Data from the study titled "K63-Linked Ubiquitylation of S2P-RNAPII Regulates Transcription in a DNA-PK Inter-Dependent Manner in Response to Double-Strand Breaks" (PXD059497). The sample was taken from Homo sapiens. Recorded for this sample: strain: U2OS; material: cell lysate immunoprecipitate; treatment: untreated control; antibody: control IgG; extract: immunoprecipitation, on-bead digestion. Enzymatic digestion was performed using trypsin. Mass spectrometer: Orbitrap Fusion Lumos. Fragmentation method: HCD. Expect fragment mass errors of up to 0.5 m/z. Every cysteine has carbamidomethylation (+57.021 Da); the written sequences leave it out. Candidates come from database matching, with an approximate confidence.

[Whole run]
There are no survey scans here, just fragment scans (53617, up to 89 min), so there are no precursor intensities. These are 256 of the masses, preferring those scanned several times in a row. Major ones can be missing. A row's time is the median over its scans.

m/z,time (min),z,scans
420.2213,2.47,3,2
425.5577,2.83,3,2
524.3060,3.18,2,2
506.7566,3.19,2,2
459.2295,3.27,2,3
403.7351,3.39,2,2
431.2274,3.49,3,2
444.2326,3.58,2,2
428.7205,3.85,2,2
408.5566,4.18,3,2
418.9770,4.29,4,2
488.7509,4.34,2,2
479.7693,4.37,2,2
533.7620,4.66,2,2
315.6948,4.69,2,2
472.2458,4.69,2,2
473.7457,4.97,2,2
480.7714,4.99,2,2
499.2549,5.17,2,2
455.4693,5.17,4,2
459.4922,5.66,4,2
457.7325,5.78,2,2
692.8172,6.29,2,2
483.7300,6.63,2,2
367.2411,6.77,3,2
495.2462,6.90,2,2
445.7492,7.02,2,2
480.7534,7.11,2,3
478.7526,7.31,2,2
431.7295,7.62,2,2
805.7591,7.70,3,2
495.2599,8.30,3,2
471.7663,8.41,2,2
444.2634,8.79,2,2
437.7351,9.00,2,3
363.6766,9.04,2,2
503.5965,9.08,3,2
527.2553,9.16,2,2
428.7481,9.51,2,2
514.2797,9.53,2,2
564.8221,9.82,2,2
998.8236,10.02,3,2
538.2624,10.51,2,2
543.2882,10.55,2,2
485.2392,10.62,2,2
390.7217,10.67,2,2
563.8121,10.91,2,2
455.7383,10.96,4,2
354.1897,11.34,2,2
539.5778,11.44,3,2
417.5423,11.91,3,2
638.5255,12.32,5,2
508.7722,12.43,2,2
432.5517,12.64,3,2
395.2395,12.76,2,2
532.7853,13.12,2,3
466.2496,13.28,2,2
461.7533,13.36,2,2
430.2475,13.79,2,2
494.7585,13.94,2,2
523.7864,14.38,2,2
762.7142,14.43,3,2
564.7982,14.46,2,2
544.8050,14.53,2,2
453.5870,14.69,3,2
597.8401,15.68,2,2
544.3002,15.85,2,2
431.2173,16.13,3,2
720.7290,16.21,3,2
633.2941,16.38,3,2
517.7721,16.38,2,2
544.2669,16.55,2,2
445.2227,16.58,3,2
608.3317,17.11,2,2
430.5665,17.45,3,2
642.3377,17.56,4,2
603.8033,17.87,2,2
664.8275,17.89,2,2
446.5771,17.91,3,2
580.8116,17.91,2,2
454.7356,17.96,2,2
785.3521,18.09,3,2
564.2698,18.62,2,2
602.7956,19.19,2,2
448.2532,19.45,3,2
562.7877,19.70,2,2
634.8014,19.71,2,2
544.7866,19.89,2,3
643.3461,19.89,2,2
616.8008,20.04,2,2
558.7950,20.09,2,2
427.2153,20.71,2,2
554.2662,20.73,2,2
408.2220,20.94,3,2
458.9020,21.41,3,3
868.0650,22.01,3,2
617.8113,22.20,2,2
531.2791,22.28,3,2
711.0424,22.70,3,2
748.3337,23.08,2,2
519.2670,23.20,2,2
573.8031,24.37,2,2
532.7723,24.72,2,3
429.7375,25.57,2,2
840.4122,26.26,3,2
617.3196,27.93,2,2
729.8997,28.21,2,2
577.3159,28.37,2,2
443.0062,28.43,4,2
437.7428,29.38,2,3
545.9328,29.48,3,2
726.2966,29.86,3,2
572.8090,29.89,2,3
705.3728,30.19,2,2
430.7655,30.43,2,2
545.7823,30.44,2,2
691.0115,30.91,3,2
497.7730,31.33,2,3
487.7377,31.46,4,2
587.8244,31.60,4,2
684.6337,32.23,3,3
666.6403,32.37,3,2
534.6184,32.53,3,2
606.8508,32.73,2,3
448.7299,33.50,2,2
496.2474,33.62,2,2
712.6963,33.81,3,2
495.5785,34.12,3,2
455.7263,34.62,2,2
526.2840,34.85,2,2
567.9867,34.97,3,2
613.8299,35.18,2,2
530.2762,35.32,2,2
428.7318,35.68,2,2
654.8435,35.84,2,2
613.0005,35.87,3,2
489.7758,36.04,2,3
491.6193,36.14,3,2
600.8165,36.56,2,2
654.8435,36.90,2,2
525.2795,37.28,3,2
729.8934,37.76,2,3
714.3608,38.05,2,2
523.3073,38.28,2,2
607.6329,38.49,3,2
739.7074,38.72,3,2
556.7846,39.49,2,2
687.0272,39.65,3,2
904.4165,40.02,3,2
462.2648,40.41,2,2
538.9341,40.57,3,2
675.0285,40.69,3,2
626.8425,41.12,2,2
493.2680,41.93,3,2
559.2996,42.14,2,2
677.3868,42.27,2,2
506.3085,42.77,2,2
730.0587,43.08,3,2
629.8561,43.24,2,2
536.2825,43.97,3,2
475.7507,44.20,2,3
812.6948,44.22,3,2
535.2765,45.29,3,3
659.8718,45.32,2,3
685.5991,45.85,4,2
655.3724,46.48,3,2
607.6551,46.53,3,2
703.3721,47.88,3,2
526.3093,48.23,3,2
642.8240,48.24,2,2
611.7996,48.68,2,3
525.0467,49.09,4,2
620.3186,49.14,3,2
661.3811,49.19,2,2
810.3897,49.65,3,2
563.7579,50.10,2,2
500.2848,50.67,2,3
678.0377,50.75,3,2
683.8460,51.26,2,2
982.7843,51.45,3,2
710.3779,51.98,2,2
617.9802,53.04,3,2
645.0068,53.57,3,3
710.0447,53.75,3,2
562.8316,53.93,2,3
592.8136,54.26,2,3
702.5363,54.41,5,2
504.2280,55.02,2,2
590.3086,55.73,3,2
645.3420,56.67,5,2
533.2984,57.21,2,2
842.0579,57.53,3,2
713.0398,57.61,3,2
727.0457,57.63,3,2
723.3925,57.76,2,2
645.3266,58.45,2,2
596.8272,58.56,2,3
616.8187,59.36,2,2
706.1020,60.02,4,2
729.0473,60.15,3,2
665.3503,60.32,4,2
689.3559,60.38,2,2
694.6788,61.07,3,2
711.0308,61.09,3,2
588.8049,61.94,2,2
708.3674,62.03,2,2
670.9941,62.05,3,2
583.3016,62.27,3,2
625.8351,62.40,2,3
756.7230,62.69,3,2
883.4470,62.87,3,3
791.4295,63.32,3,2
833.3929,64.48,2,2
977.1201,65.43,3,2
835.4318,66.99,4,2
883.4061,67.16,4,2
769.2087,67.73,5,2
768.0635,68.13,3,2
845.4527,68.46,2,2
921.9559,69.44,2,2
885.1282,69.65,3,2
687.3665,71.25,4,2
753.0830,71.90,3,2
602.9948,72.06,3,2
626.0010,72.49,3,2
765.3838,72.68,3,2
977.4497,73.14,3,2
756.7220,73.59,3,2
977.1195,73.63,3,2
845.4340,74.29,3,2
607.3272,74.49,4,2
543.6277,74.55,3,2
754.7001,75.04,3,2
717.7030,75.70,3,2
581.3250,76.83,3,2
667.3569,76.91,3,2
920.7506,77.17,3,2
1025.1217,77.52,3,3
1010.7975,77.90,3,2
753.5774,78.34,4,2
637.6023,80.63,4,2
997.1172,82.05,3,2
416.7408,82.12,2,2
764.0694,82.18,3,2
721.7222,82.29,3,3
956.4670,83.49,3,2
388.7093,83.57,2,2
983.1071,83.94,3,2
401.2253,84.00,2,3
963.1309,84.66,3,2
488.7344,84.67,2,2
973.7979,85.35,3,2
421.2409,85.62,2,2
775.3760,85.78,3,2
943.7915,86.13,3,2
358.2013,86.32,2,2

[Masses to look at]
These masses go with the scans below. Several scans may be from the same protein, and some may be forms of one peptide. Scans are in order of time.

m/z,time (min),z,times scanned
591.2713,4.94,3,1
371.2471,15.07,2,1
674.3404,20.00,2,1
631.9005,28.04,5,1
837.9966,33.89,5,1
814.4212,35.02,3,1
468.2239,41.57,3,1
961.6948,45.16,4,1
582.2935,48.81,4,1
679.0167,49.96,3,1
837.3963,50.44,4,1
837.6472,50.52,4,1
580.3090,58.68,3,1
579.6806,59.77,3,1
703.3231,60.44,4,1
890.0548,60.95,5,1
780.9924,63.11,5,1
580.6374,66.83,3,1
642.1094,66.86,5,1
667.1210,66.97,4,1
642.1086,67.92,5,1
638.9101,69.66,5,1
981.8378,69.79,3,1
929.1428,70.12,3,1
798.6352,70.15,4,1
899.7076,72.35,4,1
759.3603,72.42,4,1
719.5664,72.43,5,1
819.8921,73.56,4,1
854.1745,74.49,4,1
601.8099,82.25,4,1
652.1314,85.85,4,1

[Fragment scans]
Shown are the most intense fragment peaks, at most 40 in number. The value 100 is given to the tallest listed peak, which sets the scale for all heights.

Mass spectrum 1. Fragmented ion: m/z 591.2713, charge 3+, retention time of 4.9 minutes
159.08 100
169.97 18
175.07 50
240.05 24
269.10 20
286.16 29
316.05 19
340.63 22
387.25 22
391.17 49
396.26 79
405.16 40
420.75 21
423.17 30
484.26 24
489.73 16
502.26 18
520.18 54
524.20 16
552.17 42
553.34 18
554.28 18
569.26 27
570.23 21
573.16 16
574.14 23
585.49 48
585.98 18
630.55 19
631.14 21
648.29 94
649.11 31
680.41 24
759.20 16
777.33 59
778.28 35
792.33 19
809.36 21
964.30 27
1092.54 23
Putative peptide: ERHEKEWEQESER
Confidence: very strong
Next best: -
Matched peaks:
159.08 → imm W
175.07 → y1
269.10 → b2-NH3
286.16 → b2
340.63 → b5++
391.17 → y3
396.26 → b6-H2O++
405.16 → b6++ or b3-H2O
423.17 → b3
489.73 → b7-NH3++ or b7-H2O++
502.26 → y4-H2O
520.18 → y4
524.20 → a4
552.17 → b4
553.34 → b4 isotope
585.49 → parent-H2O+++
648.29 → y5
649.11 → y5 isotope
680.41 → b5
777.33 → y6
778.28 → y6 isotope
792.33 → b6-NH3
809.36 → b6
1092.54 → y8

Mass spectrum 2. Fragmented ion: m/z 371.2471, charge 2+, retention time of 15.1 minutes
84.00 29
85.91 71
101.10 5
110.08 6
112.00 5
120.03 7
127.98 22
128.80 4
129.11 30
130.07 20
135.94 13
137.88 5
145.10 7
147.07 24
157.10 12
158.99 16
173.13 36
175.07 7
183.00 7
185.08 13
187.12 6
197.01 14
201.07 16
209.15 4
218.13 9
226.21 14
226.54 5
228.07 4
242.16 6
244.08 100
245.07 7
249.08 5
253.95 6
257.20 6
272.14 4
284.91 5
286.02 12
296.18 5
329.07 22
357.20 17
Putative peptide: IASLIPK
Confidence: strong
Next best: -
Matched peaks:
129.11 → y1-H2O
147.07 → y1
157.10 → a2
185.08 → b2
226.21 → y2-H2O
244.08 → y2 or a3
272.14 → b3
357.20 → y3

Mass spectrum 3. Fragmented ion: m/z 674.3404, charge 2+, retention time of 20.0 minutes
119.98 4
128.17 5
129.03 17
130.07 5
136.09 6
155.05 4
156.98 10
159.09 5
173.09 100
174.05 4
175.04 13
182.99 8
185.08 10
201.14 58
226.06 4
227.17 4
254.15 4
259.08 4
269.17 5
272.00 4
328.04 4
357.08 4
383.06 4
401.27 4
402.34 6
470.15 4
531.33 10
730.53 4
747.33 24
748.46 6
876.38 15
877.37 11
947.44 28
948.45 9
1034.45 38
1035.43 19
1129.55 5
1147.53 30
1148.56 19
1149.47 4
Putative peptide: TVLSAESEELNR
Confidence: very strong
Next best: -
Matched peaks:
156.98 → y1-H2O
173.09 → a2
175.04 → y1
182.99 → b2-H2O
201.14 → b2
383.06 → b4-H2O
401.27 → b4
402.34 → y3
531.33 → y4
747.33 → y6
748.46 → y6 isotope
876.38 → y7
947.44 → y8
948.45 → y8 isotope
1034.45 → y9
1035.43 → y9 isotope
1129.55 → y10-H2O
1147.53 → y10
1148.56 → y10 isotope

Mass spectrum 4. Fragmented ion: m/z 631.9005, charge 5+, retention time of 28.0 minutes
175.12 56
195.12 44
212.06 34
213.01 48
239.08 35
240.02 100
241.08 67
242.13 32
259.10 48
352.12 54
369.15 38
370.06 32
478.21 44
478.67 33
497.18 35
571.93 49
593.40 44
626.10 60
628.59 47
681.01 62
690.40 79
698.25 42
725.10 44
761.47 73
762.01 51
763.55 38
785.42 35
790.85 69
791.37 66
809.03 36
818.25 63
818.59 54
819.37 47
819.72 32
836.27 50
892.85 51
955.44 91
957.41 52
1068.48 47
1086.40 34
Putative peptide: QQEEEAAAQMKEKEESIQLHQEAWER
Confidence: strong
Next best: -
Matched peaks:
175.12 → y1
628.59 → parent-H2O^5
681.01 → y16+++
690.40 → y5
790.85 → y19+++
818.25 → y6
955.44 → y7
1068.48 → y8
1086.40 → y17++

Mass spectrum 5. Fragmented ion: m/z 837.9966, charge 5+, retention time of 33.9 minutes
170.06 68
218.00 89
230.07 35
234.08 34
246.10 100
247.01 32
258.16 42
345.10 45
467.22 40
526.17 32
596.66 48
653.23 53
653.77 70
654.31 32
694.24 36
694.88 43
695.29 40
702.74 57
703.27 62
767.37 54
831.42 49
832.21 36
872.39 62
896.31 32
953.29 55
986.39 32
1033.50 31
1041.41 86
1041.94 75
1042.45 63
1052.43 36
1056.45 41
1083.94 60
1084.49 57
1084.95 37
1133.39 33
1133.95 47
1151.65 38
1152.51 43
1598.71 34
Putative peptide: VDLHTSGEHSELVQEENLSPGTQTPSNDKASMLQEYSK
Confidence: strong
Next best: -
Matched peaks:
234.08 → y2
526.17 → y4
596.66 → b11++
653.23 → b6 or b12++
694.88 → y19+++
702.74 → b13++ or b19+++
767.37 → y6
831.42 → b15++
896.31 → b25+++ or b16++
1041.41 → y19++
1056.45 → y9

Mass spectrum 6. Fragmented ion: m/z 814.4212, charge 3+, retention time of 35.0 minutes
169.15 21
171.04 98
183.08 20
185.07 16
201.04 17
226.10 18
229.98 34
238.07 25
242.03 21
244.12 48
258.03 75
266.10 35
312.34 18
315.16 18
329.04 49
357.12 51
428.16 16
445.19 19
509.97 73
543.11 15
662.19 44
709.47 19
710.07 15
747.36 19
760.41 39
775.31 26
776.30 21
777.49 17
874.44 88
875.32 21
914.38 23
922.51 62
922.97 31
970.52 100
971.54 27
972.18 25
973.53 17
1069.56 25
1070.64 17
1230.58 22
Putative peptide: VAAPCVPPSNHELVPITTENAPK
Confidence: strong
Next best: -
Matched peaks:
171.04 → b2
226.10 → y2-H2O
242.03 → b3
244.12 → y2
315.16 → y3
760.41 → y7
874.44 → y16++
922.51 → y17++
970.52 → y9
971.54 → y9 isotope
972.18 → y18++
1069.56 → y10
1070.64 → y10 isotope

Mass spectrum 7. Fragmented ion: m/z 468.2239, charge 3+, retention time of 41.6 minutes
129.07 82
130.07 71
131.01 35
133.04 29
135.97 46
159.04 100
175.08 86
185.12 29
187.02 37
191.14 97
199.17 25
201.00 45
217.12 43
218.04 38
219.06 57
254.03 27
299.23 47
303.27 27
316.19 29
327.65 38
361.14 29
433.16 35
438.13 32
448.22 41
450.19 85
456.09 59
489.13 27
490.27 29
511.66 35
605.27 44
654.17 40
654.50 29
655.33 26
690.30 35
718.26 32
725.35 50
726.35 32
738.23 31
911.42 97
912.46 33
Putative peptide: TCTEWAGFFKR
Confidence: very strong
Next best: -
Matched peaks:
159.04 → imm W
175.08 → y1
219.06 → y5+++
299.23 → y4++
303.27 → y2
327.65 → y5++
450.19 → y3
456.09 → y7++
654.17 → y5
725.35 → y6
911.42 → y7
912.46 → y7 isotope

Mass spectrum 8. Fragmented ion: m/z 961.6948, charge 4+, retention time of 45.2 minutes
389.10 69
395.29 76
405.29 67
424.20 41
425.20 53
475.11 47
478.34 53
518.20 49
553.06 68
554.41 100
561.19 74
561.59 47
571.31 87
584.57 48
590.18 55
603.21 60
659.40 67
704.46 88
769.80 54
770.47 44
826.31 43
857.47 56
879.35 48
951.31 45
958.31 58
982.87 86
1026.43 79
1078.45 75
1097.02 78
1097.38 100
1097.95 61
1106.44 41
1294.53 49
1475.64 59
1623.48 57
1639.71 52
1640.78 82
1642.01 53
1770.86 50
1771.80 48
Putative peptide: GRKNDGTFSDTSSAIIPSTHMPDANSEFSSGEIQMK isolated at M+1
Confidence: strong
Next best: -
Matched peaks:
571.31 → b5
590.18 → b11++
879.35 → y8
1026.43 → y9
1078.45 → b10
1097.38 → y20++
1639.71 → y15
1770.86 → y16
1771.80 → y16 isotope

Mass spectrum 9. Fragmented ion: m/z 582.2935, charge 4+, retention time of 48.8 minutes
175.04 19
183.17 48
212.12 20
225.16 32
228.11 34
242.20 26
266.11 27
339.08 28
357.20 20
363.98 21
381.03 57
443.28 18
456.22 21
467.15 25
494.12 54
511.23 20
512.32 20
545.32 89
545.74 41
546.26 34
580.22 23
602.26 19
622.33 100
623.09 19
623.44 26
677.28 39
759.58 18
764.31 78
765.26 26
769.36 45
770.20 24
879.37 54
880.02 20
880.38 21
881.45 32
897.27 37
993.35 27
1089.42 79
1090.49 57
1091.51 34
Putative peptide: HQDLQFAGLLNPLDSPHHMR
Confidence: very strong
Next best: -
Matched peaks:
175.04 → y1
266.11 → b2
339.08 → y5++
363.98 → b3-NH3
381.03 → b3
443.28 → y3
494.12 → b4
545.32 → y9++
580.22 → y4
602.26 → y10++
622.33 → b5
677.28 → y5
764.31 → y6
765.26 → y6 isotope
769.36 → b6
770.20 → b6 isotope
879.37 → y7
897.27 → b8
993.35 → b9-NH3
1089.42 → y9
1090.49 → y9 isotope

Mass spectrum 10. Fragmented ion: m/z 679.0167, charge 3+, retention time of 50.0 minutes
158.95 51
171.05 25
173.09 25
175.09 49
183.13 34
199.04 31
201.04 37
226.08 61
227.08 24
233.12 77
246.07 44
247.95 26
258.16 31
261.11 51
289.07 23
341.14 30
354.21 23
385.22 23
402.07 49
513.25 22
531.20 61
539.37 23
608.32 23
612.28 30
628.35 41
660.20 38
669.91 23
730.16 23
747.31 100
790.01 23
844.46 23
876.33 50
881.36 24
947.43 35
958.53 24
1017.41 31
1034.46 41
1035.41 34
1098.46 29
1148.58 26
Compared with scan 3, this peptide measures about 687.36 Da heavier. Shared peaks include scan 3's y1, y3, y4, y6, y7, y8 and y9.
Putative peptide: FLSDPKTVLSAESEELNR
Confidence: very strong
Next best: -
Matched peaks:
175.09 → y1
233.12 → a2
261.11 → b2
289.07 → y2
385.22 → y3-NH3
402.07 → y3
513.25 → y4-H2O
531.20 → y4
660.20 → y5
747.31 → y6
844.46 → y15++
876.33 → y7
947.43 → y8
1034.46 → y9

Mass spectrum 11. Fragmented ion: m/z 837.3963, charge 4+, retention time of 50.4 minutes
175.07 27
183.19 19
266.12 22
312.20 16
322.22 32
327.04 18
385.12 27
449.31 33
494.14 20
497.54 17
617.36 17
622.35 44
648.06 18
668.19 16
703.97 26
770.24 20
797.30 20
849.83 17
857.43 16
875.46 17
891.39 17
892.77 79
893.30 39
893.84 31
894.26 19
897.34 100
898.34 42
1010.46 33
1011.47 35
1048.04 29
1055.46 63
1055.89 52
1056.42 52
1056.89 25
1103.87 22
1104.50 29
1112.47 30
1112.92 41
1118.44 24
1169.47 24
Against scan 9, the neutral mass is about 1020.41 Da heavier. The peaks in common include that scan's b2, b4, b5, b8 and y1. Moved by the same mass, divided by the ion's charge: scan 9's y9++ to 1055.46 (y17++ here), y10++ to 1112.92 (y18++ here).
Putative peptide: HQDLQFAGLLNPLDSPHHMRQDEESEFR
Confidence: very strong
Next best: -
Matched peaks:
175.07 → y1
266.12 → b2
322.22 → y2
385.12 → b6++
449.31 → b8++
494.14 → b4
622.35 → b5
703.97 → y17+++
770.24 → b20+++
849.83 → y13++
892.77 → y14++
897.34 → b8
898.34 → b8 isotope
1010.46 → b9
1011.47 → b18++
1055.46 → y17++
1112.92 → y18++
1169.47 → y19++

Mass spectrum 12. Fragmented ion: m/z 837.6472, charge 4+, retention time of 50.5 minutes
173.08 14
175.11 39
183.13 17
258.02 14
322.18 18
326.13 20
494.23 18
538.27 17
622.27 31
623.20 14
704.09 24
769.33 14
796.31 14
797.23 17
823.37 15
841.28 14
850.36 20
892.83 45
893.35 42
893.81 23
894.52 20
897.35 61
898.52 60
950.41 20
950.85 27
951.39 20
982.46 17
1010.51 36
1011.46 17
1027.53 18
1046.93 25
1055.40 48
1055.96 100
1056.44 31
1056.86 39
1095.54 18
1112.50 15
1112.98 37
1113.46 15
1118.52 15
Putative peptide: HQDLQFAGLLNPLDSPHHMRQDEESEFR isolated at M+1
Confidence: very strong
Next best: -
Matched peaks:
175.11 → y1
322.18 → y2
494.23 → b4
538.27 → y4
622.27 → b5
623.20 → b5 isotope
704.09 → y17+++
769.33 → b6
796.31 → y6
823.37 → b7-NH3
892.83 → y14++
897.35 → b8
950.85 → y15++
982.46 → a9
1010.51 → b9
1011.46 → b9 isotope
1046.93 → y17-NH3++ or y17-H2O++
1055.96 → y17++
1095.54 → a10
1112.98 → y18++

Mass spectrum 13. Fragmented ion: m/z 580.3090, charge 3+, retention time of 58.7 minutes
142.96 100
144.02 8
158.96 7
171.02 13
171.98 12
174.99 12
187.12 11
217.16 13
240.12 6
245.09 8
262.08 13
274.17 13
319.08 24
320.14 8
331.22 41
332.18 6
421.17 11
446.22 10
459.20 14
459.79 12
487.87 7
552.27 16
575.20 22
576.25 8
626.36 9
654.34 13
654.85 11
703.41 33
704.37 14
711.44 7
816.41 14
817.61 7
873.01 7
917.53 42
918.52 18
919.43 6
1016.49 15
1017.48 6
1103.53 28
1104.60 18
Putative peptide: GIFNGFSVTLKEDGVR
Confidence: very strong
Next best: -
Matched peaks:
142.96 → a2
171.02 → b2
174.99 → y1
245.09 → b5++
274.17 → y2
331.22 → y3
446.22 → y4
459.20 → y8++
552.27 → y10++
575.20 → y5
576.25 → y5 isotope
654.34 → y12++
703.41 → y6
704.37 → y6 isotope
711.44 → y13++
816.41 → y7
817.61 → y7 isotope
917.53 → y8
918.52 → y8 isotope
1016.49 → y9
1017.48 → y9 isotope
1103.53 → y10
1104.60 → y10 isotope

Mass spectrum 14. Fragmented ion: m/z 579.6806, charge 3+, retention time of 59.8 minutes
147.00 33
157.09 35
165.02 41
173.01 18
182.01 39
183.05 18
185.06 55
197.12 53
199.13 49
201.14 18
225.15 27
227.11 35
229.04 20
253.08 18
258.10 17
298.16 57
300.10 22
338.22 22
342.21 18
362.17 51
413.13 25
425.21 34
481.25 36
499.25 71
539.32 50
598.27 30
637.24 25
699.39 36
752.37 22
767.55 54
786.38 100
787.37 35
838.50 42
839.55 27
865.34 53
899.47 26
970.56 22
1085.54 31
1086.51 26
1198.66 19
Putative peptide: KILALLDALSTVHSQK
Confidence: very strong
Next best: -
Matched peaks:
147.00 → y1
225.15 → b2-NH3
258.10 → y2-NH3
338.22 → b3-NH3
362.17 → y3
481.25 → y4-H2O
499.25 → y4
539.32 → b5
598.27 → y5
699.39 → y6
767.55 → b7
786.38 → y7
787.37 → y7 isotope
838.50 → b8
839.55 → b8 isotope
899.47 → y8
970.56 → y9
1085.54 → y10
1086.51 → y10 isotope
1198.66 → y11

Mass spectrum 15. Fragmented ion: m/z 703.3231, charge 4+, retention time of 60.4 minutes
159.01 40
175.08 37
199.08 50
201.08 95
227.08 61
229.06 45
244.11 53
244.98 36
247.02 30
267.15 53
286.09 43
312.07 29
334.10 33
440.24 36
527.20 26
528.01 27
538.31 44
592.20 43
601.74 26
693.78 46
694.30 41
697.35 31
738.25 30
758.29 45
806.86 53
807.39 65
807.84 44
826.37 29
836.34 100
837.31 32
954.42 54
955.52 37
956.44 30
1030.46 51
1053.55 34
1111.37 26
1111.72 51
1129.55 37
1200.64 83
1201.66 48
Putative peptide: YTFNEDEGELPEWFVQEEKQHR
Confidence: very strong
Next best: -
Matched peaks:
159.01 → imm W
175.08 → y1
312.07 → y2
440.24 → y3
527.20 → y8++
538.31 → y12+++
697.35 → y5
758.29 → y11++
807.39 → y12++
826.37 → y6
954.42 → y7
955.52 → y7 isotope
1053.55 → y8
1200.64 → y9
1201.66 → y9 isotope

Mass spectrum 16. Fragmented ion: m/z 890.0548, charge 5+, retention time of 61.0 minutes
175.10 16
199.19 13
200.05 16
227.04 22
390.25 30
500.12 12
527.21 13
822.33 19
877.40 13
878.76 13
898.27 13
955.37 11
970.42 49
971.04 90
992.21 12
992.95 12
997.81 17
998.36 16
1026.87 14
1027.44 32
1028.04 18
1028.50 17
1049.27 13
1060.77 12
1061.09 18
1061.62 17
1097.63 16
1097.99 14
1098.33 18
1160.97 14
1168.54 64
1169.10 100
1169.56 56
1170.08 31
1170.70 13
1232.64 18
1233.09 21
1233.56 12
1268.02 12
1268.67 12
Putative peptide: VAQNSPSVENIQTSQAEQAKPLQEDILMQNIETVHPFRR
Confidence: strong
Next best: -
Matched peaks:
175.10 → y1
500.12 → b5
822.33 → y20+++
877.40 → y14++
955.37 → y24+++
992.21 → b19++
1060.77 → y27+++
1160.97 → b22++
1169.10 → y19++
1233.09 → y20++
1268.67 → y10

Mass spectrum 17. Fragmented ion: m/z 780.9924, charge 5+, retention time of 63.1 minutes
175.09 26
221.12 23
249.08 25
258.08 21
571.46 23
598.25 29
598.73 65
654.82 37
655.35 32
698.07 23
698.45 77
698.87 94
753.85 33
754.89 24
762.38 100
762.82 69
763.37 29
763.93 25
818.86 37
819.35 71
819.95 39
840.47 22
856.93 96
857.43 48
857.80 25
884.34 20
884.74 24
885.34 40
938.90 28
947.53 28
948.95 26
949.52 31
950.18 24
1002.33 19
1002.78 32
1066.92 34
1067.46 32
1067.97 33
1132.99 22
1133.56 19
Putative peptide: KLTLDINERQEQEDYQEMLQSLAQRPAPANTNR isolated at M+1
Confidence: strong
Next best: -
Matched peaks:
175.09 → y1
571.46 → b5
598.25 → y11++
654.82 → y12++
698.45 → y13++
818.86 → y15++
840.47 → y8
856.93 → b14++
884.74 → y16++
938.90 → b15++
948.95 → y17++
1002.78 → b16++
1066.92 → b17++
1132.99 → b18++ or b29+++

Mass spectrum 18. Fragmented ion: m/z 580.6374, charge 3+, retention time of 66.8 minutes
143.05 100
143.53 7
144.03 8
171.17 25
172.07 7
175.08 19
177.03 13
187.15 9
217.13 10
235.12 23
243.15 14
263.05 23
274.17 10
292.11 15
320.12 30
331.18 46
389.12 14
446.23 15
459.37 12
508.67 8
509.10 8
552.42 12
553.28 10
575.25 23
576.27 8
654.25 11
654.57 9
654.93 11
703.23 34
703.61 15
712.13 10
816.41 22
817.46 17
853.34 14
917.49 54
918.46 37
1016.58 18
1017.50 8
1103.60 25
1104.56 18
Against scan 13, the neutral mass is about 0.99 Da heavier. Shared peaks include scan 13's y6, y7, y8, y8++, y9, y10, y10++ and y12++.
Putative peptide: GIFN(deam)GFSVTLKEDGVR
Confidence: strong
Next best: -
Matched peaks:
143.05 → a2
171.17 → b2
175.08 → y1
217.13 → b4++
274.17 → y2
331.18 → y3
446.23 → y4
459.37 → y8++
508.67 → y9++
552.42 → y10++
575.25 → y5
576.27 → y5 isotope
654.25 → y12++
703.23 → y6
712.13 → y13++
816.41 → y7
917.49 → y8
918.46 → y8 isotope
1016.58 → y9
1017.50 → y9 isotope
1103.60 → y10
1104.56 → y10 isotope

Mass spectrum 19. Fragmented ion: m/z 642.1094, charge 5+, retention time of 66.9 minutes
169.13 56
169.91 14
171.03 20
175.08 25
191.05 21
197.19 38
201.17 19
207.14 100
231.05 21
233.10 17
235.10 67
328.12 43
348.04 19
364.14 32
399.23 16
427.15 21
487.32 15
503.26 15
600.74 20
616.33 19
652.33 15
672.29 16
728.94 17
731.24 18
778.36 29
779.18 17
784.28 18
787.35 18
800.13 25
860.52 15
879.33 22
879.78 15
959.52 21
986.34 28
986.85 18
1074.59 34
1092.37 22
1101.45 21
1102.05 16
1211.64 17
Putative peptide: SFISM(ox)EVPVMVVNGKDDMHDVEDELAKR
Confidence: weak
Next best: SFISMEVPVM(ox)VVNGKDDMHDVEDELAKR [very weak]
The doubt is over which residue is modified.
Matched peaks, taking the likeliest candidate:
175.08 → y1
207.14 → a2
235.10 → b2
348.04 → b3
487.32 → y4
616.33 → y5
731.24 → y6
860.52 → y7
879.33 → y15++
959.52 → y8
986.34 → y17++
1074.59 → y9
1101.45 → y19++
1211.64 → y10

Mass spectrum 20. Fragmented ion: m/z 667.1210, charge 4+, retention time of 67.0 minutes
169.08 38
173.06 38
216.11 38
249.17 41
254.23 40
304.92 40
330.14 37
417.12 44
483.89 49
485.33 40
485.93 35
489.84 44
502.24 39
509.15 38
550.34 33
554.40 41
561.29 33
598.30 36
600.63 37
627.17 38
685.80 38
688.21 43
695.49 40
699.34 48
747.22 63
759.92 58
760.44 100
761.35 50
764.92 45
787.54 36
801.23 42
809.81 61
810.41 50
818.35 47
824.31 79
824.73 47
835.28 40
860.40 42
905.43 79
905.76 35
Putative peptide: RPNVSPKVRELLEQISAFDNVPR isolated at M+1
Confidence: very strong
Next best: -
Matched peaks:
254.23 → b2 or y2-H2O
485.33 → y4
554.40 → b5
747.22 → y6
759.92 → b13++
818.35 → y7
824.31 → b14++
905.43 → y8

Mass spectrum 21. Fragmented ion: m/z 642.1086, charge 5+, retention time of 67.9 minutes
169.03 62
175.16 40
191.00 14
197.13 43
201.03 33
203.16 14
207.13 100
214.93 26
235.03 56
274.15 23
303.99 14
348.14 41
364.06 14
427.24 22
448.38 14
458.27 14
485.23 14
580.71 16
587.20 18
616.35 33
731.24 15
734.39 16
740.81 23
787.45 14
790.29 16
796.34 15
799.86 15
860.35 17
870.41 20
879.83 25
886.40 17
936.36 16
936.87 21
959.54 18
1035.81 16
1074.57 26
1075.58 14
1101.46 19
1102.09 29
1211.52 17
Putative peptide: SFISM(ox)EVPVMVVNGKDDMHDVEDELAKR
Confidence: weak
Next best: SFISMEVPVM(ox)VVNGKDDMHDVEDELAKR [weak]
The doubt is over which residue is modified.
Matched peaks, taking the likeliest candidate:
175.16 → y1
207.13 → a2
235.03 → b2
348.14 → b3
616.35 → y5
731.24 → y6
734.39 → y19+++
799.86 → y21+++
860.35 → y7
879.83 → y15++
936.87 → y16++
959.54 → y8
1035.81 → y18++
1074.57 → y9
1075.58 → y9 isotope
1101.46 → y19++
1211.52 → y10

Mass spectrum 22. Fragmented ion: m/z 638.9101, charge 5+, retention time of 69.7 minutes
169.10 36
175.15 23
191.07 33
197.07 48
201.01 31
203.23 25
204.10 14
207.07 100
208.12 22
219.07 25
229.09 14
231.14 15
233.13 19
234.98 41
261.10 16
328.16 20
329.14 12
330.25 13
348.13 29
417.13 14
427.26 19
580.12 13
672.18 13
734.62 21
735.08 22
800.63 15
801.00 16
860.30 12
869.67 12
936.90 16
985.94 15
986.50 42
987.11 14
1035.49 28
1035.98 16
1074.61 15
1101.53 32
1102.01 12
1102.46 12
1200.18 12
Putative peptide: SFISMEVPVMVVNGKDDMHDVEDELAKR
Confidence: strong
Next best: -
Matched peaks:
175.15 → y1
207.07 → a2
234.98 → b2
330.25 → b3-H2O
348.13 → b3
417.13 → b4-H2O
734.62 → y19+++
801.00 → b15-H2O++
860.30 → y7
936.90 → y16++
985.94 → y17++
1035.98 → y18++
1074.61 → y9

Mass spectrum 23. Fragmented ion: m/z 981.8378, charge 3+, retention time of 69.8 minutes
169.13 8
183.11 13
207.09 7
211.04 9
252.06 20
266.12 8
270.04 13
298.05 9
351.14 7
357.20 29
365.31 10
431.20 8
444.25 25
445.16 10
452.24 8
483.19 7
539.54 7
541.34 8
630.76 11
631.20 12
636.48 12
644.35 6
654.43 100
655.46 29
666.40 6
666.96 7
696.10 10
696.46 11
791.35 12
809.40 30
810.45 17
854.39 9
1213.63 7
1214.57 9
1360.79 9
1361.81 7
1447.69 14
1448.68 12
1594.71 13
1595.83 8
Putative peptide: HKSDVEIPATVTAFSFEDDTVPLSPLK
Confidence: strong
Next best: -
Matched peaks:
266.12 → b2
357.20 → y3
444.25 → y4
445.16 → y4 isotope
636.48 → y6-H2O
654.43 → y6
655.46 → y6 isotope
666.40 → b13-H2O++
696.46 → b6
791.35 → b7-H2O
809.40 → b7
810.45 → b7 isotope
854.39 → y8
1213.63 → y11
1360.79 → y12
1361.81 → y12 isotope
1447.69 → y13
1448.68 → y13 isotope
1594.71 → y14
1595.83 → y14 isotope

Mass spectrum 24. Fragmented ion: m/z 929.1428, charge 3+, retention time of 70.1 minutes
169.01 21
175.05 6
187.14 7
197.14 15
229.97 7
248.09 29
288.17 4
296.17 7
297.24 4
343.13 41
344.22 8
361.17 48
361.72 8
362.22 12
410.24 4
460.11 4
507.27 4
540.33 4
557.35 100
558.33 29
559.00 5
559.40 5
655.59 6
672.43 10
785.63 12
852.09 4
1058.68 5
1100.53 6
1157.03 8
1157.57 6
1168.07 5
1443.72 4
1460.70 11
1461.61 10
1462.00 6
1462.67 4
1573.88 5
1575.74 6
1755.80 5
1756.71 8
Putative peptide: CSLLPVVNNSGAICNSWKLDPATLR
Confidence: very strong
Next best: -
Matched peaks:
175.05 → y1
248.09 → b2
288.17 → y2
343.13 → b3-H2O
361.17 → b3
540.33 → y5-NH3
557.35 → y5
558.33 → y5 isotope
672.43 → y6
785.63 → y7
1058.68 → y19++
1157.03 → y21++
1443.72 → y12-NH3
1460.70 → y12
1461.61 → y12 isotope
1573.88 → y13

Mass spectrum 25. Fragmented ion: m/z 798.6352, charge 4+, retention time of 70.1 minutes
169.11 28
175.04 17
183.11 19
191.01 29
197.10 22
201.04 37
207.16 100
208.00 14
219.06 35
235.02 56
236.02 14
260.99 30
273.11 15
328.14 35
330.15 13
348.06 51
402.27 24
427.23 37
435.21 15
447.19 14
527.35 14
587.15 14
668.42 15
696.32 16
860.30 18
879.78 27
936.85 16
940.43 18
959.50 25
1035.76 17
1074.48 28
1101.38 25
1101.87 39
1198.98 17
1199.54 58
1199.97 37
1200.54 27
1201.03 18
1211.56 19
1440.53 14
Putative peptide: SFISMEVPVMVVN(deam)GKDDMHDVEDELAKR
Confidence: weak
Next best: SFISMEVPVMVVNGKDDMHDVEDELAKR isolated at M+1 [weak]
The extra dalton could be deamidation or an isotope peak.
Matched peaks, taking the likeliest candidate:
175.04 → y1
207.16 → a2
235.02 → b2
330.15 → b3-H2O
348.06 → b3
435.21 → b4
860.30 → y7
879.78 → y15++
936.85 → y16++
959.50 → y8
1035.76 → y27+++ or y18++
1074.48 → y9
1101.87 → y19++
1199.54 → y21++
1211.56 → y10
1440.53 → y12-NH3

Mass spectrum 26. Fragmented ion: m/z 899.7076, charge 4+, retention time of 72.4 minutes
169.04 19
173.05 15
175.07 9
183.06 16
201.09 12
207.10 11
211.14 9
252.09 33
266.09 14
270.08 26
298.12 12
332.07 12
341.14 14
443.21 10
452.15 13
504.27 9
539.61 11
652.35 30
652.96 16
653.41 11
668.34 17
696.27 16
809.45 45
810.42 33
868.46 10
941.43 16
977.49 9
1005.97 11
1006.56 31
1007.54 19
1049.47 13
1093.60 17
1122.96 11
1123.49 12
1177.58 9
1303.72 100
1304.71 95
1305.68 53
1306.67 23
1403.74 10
Putative peptide: HKSDVEIPATVTAFSFEDDTVPLSPLKYMAQR isolated at M+3
Confidence: strong
Next best: -
Matched peaks:
175.07 → y1
266.09 → b2
504.27 → y8++
652.35 → y11++
668.34 → y5
696.27 → b6
809.45 → b7
977.49 → b9
1005.97 → y17++
1006.56 → y8
1007.54 → y8 isotope
1049.47 → y18++
1093.60 → y9
1122.96 → y19++
1177.58 → b11
1303.72 → y11
1304.71 → y11 isotope

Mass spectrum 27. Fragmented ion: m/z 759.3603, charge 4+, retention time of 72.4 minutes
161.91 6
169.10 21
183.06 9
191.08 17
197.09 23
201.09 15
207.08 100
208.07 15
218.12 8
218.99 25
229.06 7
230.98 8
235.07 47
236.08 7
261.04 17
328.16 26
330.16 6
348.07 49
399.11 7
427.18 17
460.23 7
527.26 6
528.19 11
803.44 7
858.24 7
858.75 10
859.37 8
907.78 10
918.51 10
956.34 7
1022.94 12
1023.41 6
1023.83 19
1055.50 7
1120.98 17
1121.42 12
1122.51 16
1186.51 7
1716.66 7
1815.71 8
Compared with scan 22, the neutral mass is about 156.10 Da lighter. Recurring here: that scan's b2 and b3. Moved by the same mass, divided by the ion's charge: that scan's y9 to 918.51 (y8 here), y17++ to 907.78 (y16++ here).
Putative peptide: SFISMEVPVMVVNGKDDMHDVEDELAK
Confidence: very strong
Next best: -
Matched peaks:
201.09 → y2-NH3
207.08 → a2
218.12 → y2
230.98 → y4++
235.07 → b2
330.16 → b3-H2O
348.07 → b3
460.23 → y4
528.19 → y9++
803.44 → y7
907.78 → y16++
918.51 → y8
1022.94 → y18++
1055.50 → y9
1120.98 → y20++
1121.42 → b10
1186.51 → y10
1716.66 → b16-NH3

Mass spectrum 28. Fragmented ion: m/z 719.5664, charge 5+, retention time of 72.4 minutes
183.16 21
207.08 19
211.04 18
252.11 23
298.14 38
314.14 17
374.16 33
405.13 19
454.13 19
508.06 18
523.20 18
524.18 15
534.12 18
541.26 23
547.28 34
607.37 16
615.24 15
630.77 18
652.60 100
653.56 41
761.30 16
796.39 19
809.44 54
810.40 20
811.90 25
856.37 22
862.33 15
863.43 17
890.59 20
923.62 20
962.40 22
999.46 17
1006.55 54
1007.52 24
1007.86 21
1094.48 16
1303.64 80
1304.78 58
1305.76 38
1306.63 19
Putative peptide: HKSDVEIPATVTAFSFEDDTVPLSPLKYMAQR isolated at M+1
Confidence: strong
Next best: -
Matched peaks:
374.16 → y3
405.13 → b7++
547.28 → y9++
652.60 → y11++
796.39 → y6
809.44 → b7
810.40 → b7 isotope
863.43 → b24+++
1006.55 → y8
1007.52 → y8 isotope
1303.64 → y11
1304.78 → y11 isotope

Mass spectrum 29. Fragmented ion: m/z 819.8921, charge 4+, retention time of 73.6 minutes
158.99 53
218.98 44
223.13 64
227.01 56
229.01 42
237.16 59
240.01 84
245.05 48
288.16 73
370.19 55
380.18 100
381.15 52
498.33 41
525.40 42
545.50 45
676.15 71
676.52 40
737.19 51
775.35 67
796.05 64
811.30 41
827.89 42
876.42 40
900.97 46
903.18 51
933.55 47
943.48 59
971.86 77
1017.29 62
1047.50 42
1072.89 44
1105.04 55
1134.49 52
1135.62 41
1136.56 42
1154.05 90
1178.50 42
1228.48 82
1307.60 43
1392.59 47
Putative peptide: EQGTYEDFVEGLRVFDKESNGTVMGAELR
Confidence: strong
Next best: -
Matched peaks:
240.01 → b2-H2O
288.16 → y2
676.15 → y6
775.35 → y7
827.89 → y15++
876.42 → y8
933.55 → y9
943.48 → b16++
1047.50 → y10
1105.04 → y20++
1134.49 → y11
1135.62 → y11 isotope
1154.05 → y21++

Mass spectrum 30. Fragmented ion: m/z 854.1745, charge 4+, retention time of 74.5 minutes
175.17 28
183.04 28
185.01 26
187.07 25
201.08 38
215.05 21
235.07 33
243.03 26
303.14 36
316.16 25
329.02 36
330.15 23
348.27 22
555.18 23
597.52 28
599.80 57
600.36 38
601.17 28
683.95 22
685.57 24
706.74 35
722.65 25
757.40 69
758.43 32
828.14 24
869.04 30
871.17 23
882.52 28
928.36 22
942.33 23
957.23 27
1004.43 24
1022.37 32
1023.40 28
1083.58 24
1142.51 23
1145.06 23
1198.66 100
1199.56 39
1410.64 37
Putative peptide: SQIHMPGVGDFAVSDISFLPDPCALPEQQKK isolated at M+2
Confidence: strong
Next best: -
Matched peaks:
329.02 → b3
599.80 → y10++
757.40 → y6
758.43 → y6 isotope
828.14 → b16++
1004.43 → b10-H2O
1022.37 → b10
1198.66 → y10
1199.56 → y10 isotope
1410.64 → y12

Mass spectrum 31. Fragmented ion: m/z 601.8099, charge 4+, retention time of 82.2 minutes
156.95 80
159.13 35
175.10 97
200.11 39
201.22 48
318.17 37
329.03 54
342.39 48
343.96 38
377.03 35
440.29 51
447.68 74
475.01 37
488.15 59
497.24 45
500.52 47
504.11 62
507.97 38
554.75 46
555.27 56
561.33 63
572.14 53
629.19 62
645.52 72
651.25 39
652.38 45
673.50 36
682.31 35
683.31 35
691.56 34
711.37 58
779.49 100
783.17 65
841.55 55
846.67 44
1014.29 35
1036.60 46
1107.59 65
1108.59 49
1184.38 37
Putative peptide: APNLDKMADDLLAAADKYALER
Confidence: strong
Next best: -
Matched peaks:
175.10 → y1
651.25 → y5
779.49 → y6
841.55 → b8
1036.60 → y9
1107.59 → y10
1108.59 → y10 isotope

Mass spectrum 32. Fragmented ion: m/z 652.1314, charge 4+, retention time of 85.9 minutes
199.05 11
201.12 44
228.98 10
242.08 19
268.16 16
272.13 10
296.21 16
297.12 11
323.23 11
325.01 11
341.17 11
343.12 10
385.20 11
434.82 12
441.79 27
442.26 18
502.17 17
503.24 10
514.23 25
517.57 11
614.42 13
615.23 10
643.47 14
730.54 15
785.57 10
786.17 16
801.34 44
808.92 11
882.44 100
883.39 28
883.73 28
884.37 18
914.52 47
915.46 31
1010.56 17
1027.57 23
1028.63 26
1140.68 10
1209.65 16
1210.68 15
Putative peptide: TIRTEEAILISLAALQPGLIQAGAR
Confidence: strong
Next best: -
Matched peaks:
343.12 → a3
441.79 → y9++
502.17 → y5
514.23 → b9++
614.42 → b11++
730.54 → b6
785.57 → y8
801.34 → b7
882.44 → y9
883.39 → y9 isotope
914.52 → b8
915.46 → b8 isotope
1010.56 → y10
1027.57 → b9
1140.68 → b10
1209.65 → b11-H2O

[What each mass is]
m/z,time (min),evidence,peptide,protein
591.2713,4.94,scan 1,ERHEKEWEQESER,PHF3
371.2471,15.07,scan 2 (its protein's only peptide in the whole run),IASLIPK,NAV3 (rests on one peptide)
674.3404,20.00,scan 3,TVLSAESEELNR,MED23
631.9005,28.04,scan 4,QQEEEAAAQMKEKEESIQLHQEAWER,UPF2
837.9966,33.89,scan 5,VDLHTSGEHSELVQEENLSPGTQTPSNDKASMLQEYSK,ZNF281
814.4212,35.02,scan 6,VAAPCVPPSNHELVPITTENAPK,TNS1
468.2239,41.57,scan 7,TCTEWAGFFKR,FZD6
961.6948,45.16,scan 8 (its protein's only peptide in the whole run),GRKNDGTFSDTSSAIIPSTHMPDANSEFSSGEIQMK isolated at M+1,RAB11FIP2 (rests on one peptide)
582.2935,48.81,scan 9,HQDLQFAGLLNPLDSPHHMR,SPOUT1
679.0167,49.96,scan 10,FLSDPKTVLSAESEELNR,MED23
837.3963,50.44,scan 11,HQDLQFAGLLNPLDSPHHMRQDEESEFR,SPOUT1
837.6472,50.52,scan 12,HQDLQFAGLLNPLDSPHHMRQDEESEFR isolated at M+1,SPOUT1
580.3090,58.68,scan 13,GIFNGFSVTLKEDGVR,SLC25A3
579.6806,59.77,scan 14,KILALLDALSTVHSQK,BMS1
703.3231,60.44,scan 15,YTFNEDEGELPEWFVQEEKQHR,FTSJ3
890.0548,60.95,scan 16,VAQNSPSVENIQTSQAEQAKPLQEDILMQNIETVHPFRR,PHF3
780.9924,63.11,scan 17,KLTLDINERQEQEDYQEMLQSLAQRPAPANTNR isolated at M+1,UPF2
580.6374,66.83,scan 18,GIFN(deam)GFSVTLKEDGVR,SLC25A3
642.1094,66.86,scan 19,SFISM(ox)EVPVMVVNGKDDMHDVEDELAKR (site uncertain),ADD3
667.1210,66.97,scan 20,RPNVSPKVRELLEQISAFDNVPR isolated at M+1,LYAR
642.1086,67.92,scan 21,SFISM(ox)EVPVMVVNGKDDMHDVEDELAKR (site uncertain),ADD3
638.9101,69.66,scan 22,SFISMEVPVMVVNGKDDMHDVEDELAKR,ADD3
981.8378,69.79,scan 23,HKSDVEIPATVTAFSFEDDTVPLSPLK,ADD3
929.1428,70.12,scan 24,CSLLPVVNNSGAICNSWKLDPATLR,MED23
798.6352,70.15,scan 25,SFISMEVPVMVVN(deam)GKDDMHDVEDELAKR (uncertain),ADD3
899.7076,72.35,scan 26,HKSDVEIPATVTAFSFEDDTVPLSPLKYMAQR isolated at M+3,ADD3
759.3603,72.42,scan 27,SFISMEVPVMVVNGKDDMHDVEDELAK,ADD3
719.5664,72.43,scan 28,HKSDVEIPATVTAFSFEDDTVPLSPLKYMAQR isolated at M+1,ADD3
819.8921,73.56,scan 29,EQGTYEDFVEGLRVFDKESNGTVMGAELR,MYL4
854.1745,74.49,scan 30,SQIHMPGVGDFAVSDISFLPDPCALPEQQKK isolated at M+2,BMS1
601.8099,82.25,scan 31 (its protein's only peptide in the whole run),APNLDKMADDLLAAADKYALER,SPOP (rests on one peptide)
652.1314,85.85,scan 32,TIRTEEAILISLAALQPGLIQAGAR,SPOUT1

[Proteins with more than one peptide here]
- Scans 1 and 16: 2 peptides of PHD finger protein 3 (PHF3, Q92576). These scans cover residues 1718-1756 and 1933-1945 of its 2039 residues.
- Scans 3, 10 and 24: 3 peptides of Mediator of RNA polymerase II transcription subunit 23 (MED23, Q9ULK4). These scans cover residues 225-249 and 668-685 of its 1368 residues.
- Scans 4 and 17: 2 peptides of Regulator of nonsense transcripts 2 (UPF2, Q9HAU5). These scans cover residues 112-137 and 1214-1246 of its 1272 residues.
- Scans 9, 11, 12 and 32: 3 peptides of 28S rRNA (uridine-N(3))-methyltransferase (SPOUT1, Q5T280). These scans cover residues 163-190 and 350-374 of its 376 residues.
- Scans 14 and 30: 2 peptides of Ribosome biogenesis protein BMS1 homolog (BMS1, Q14692). These scans cover residues 295-325 and 1206-1221 of its 1282 residues.
- Scans 19, 21, 22, 23, 25, 26, 27 and 28: 4 peptides of Gamma-adducin (ADD3, Q9UEY8). These scans cover residues 400-431 and 618-645 of its 706 residues.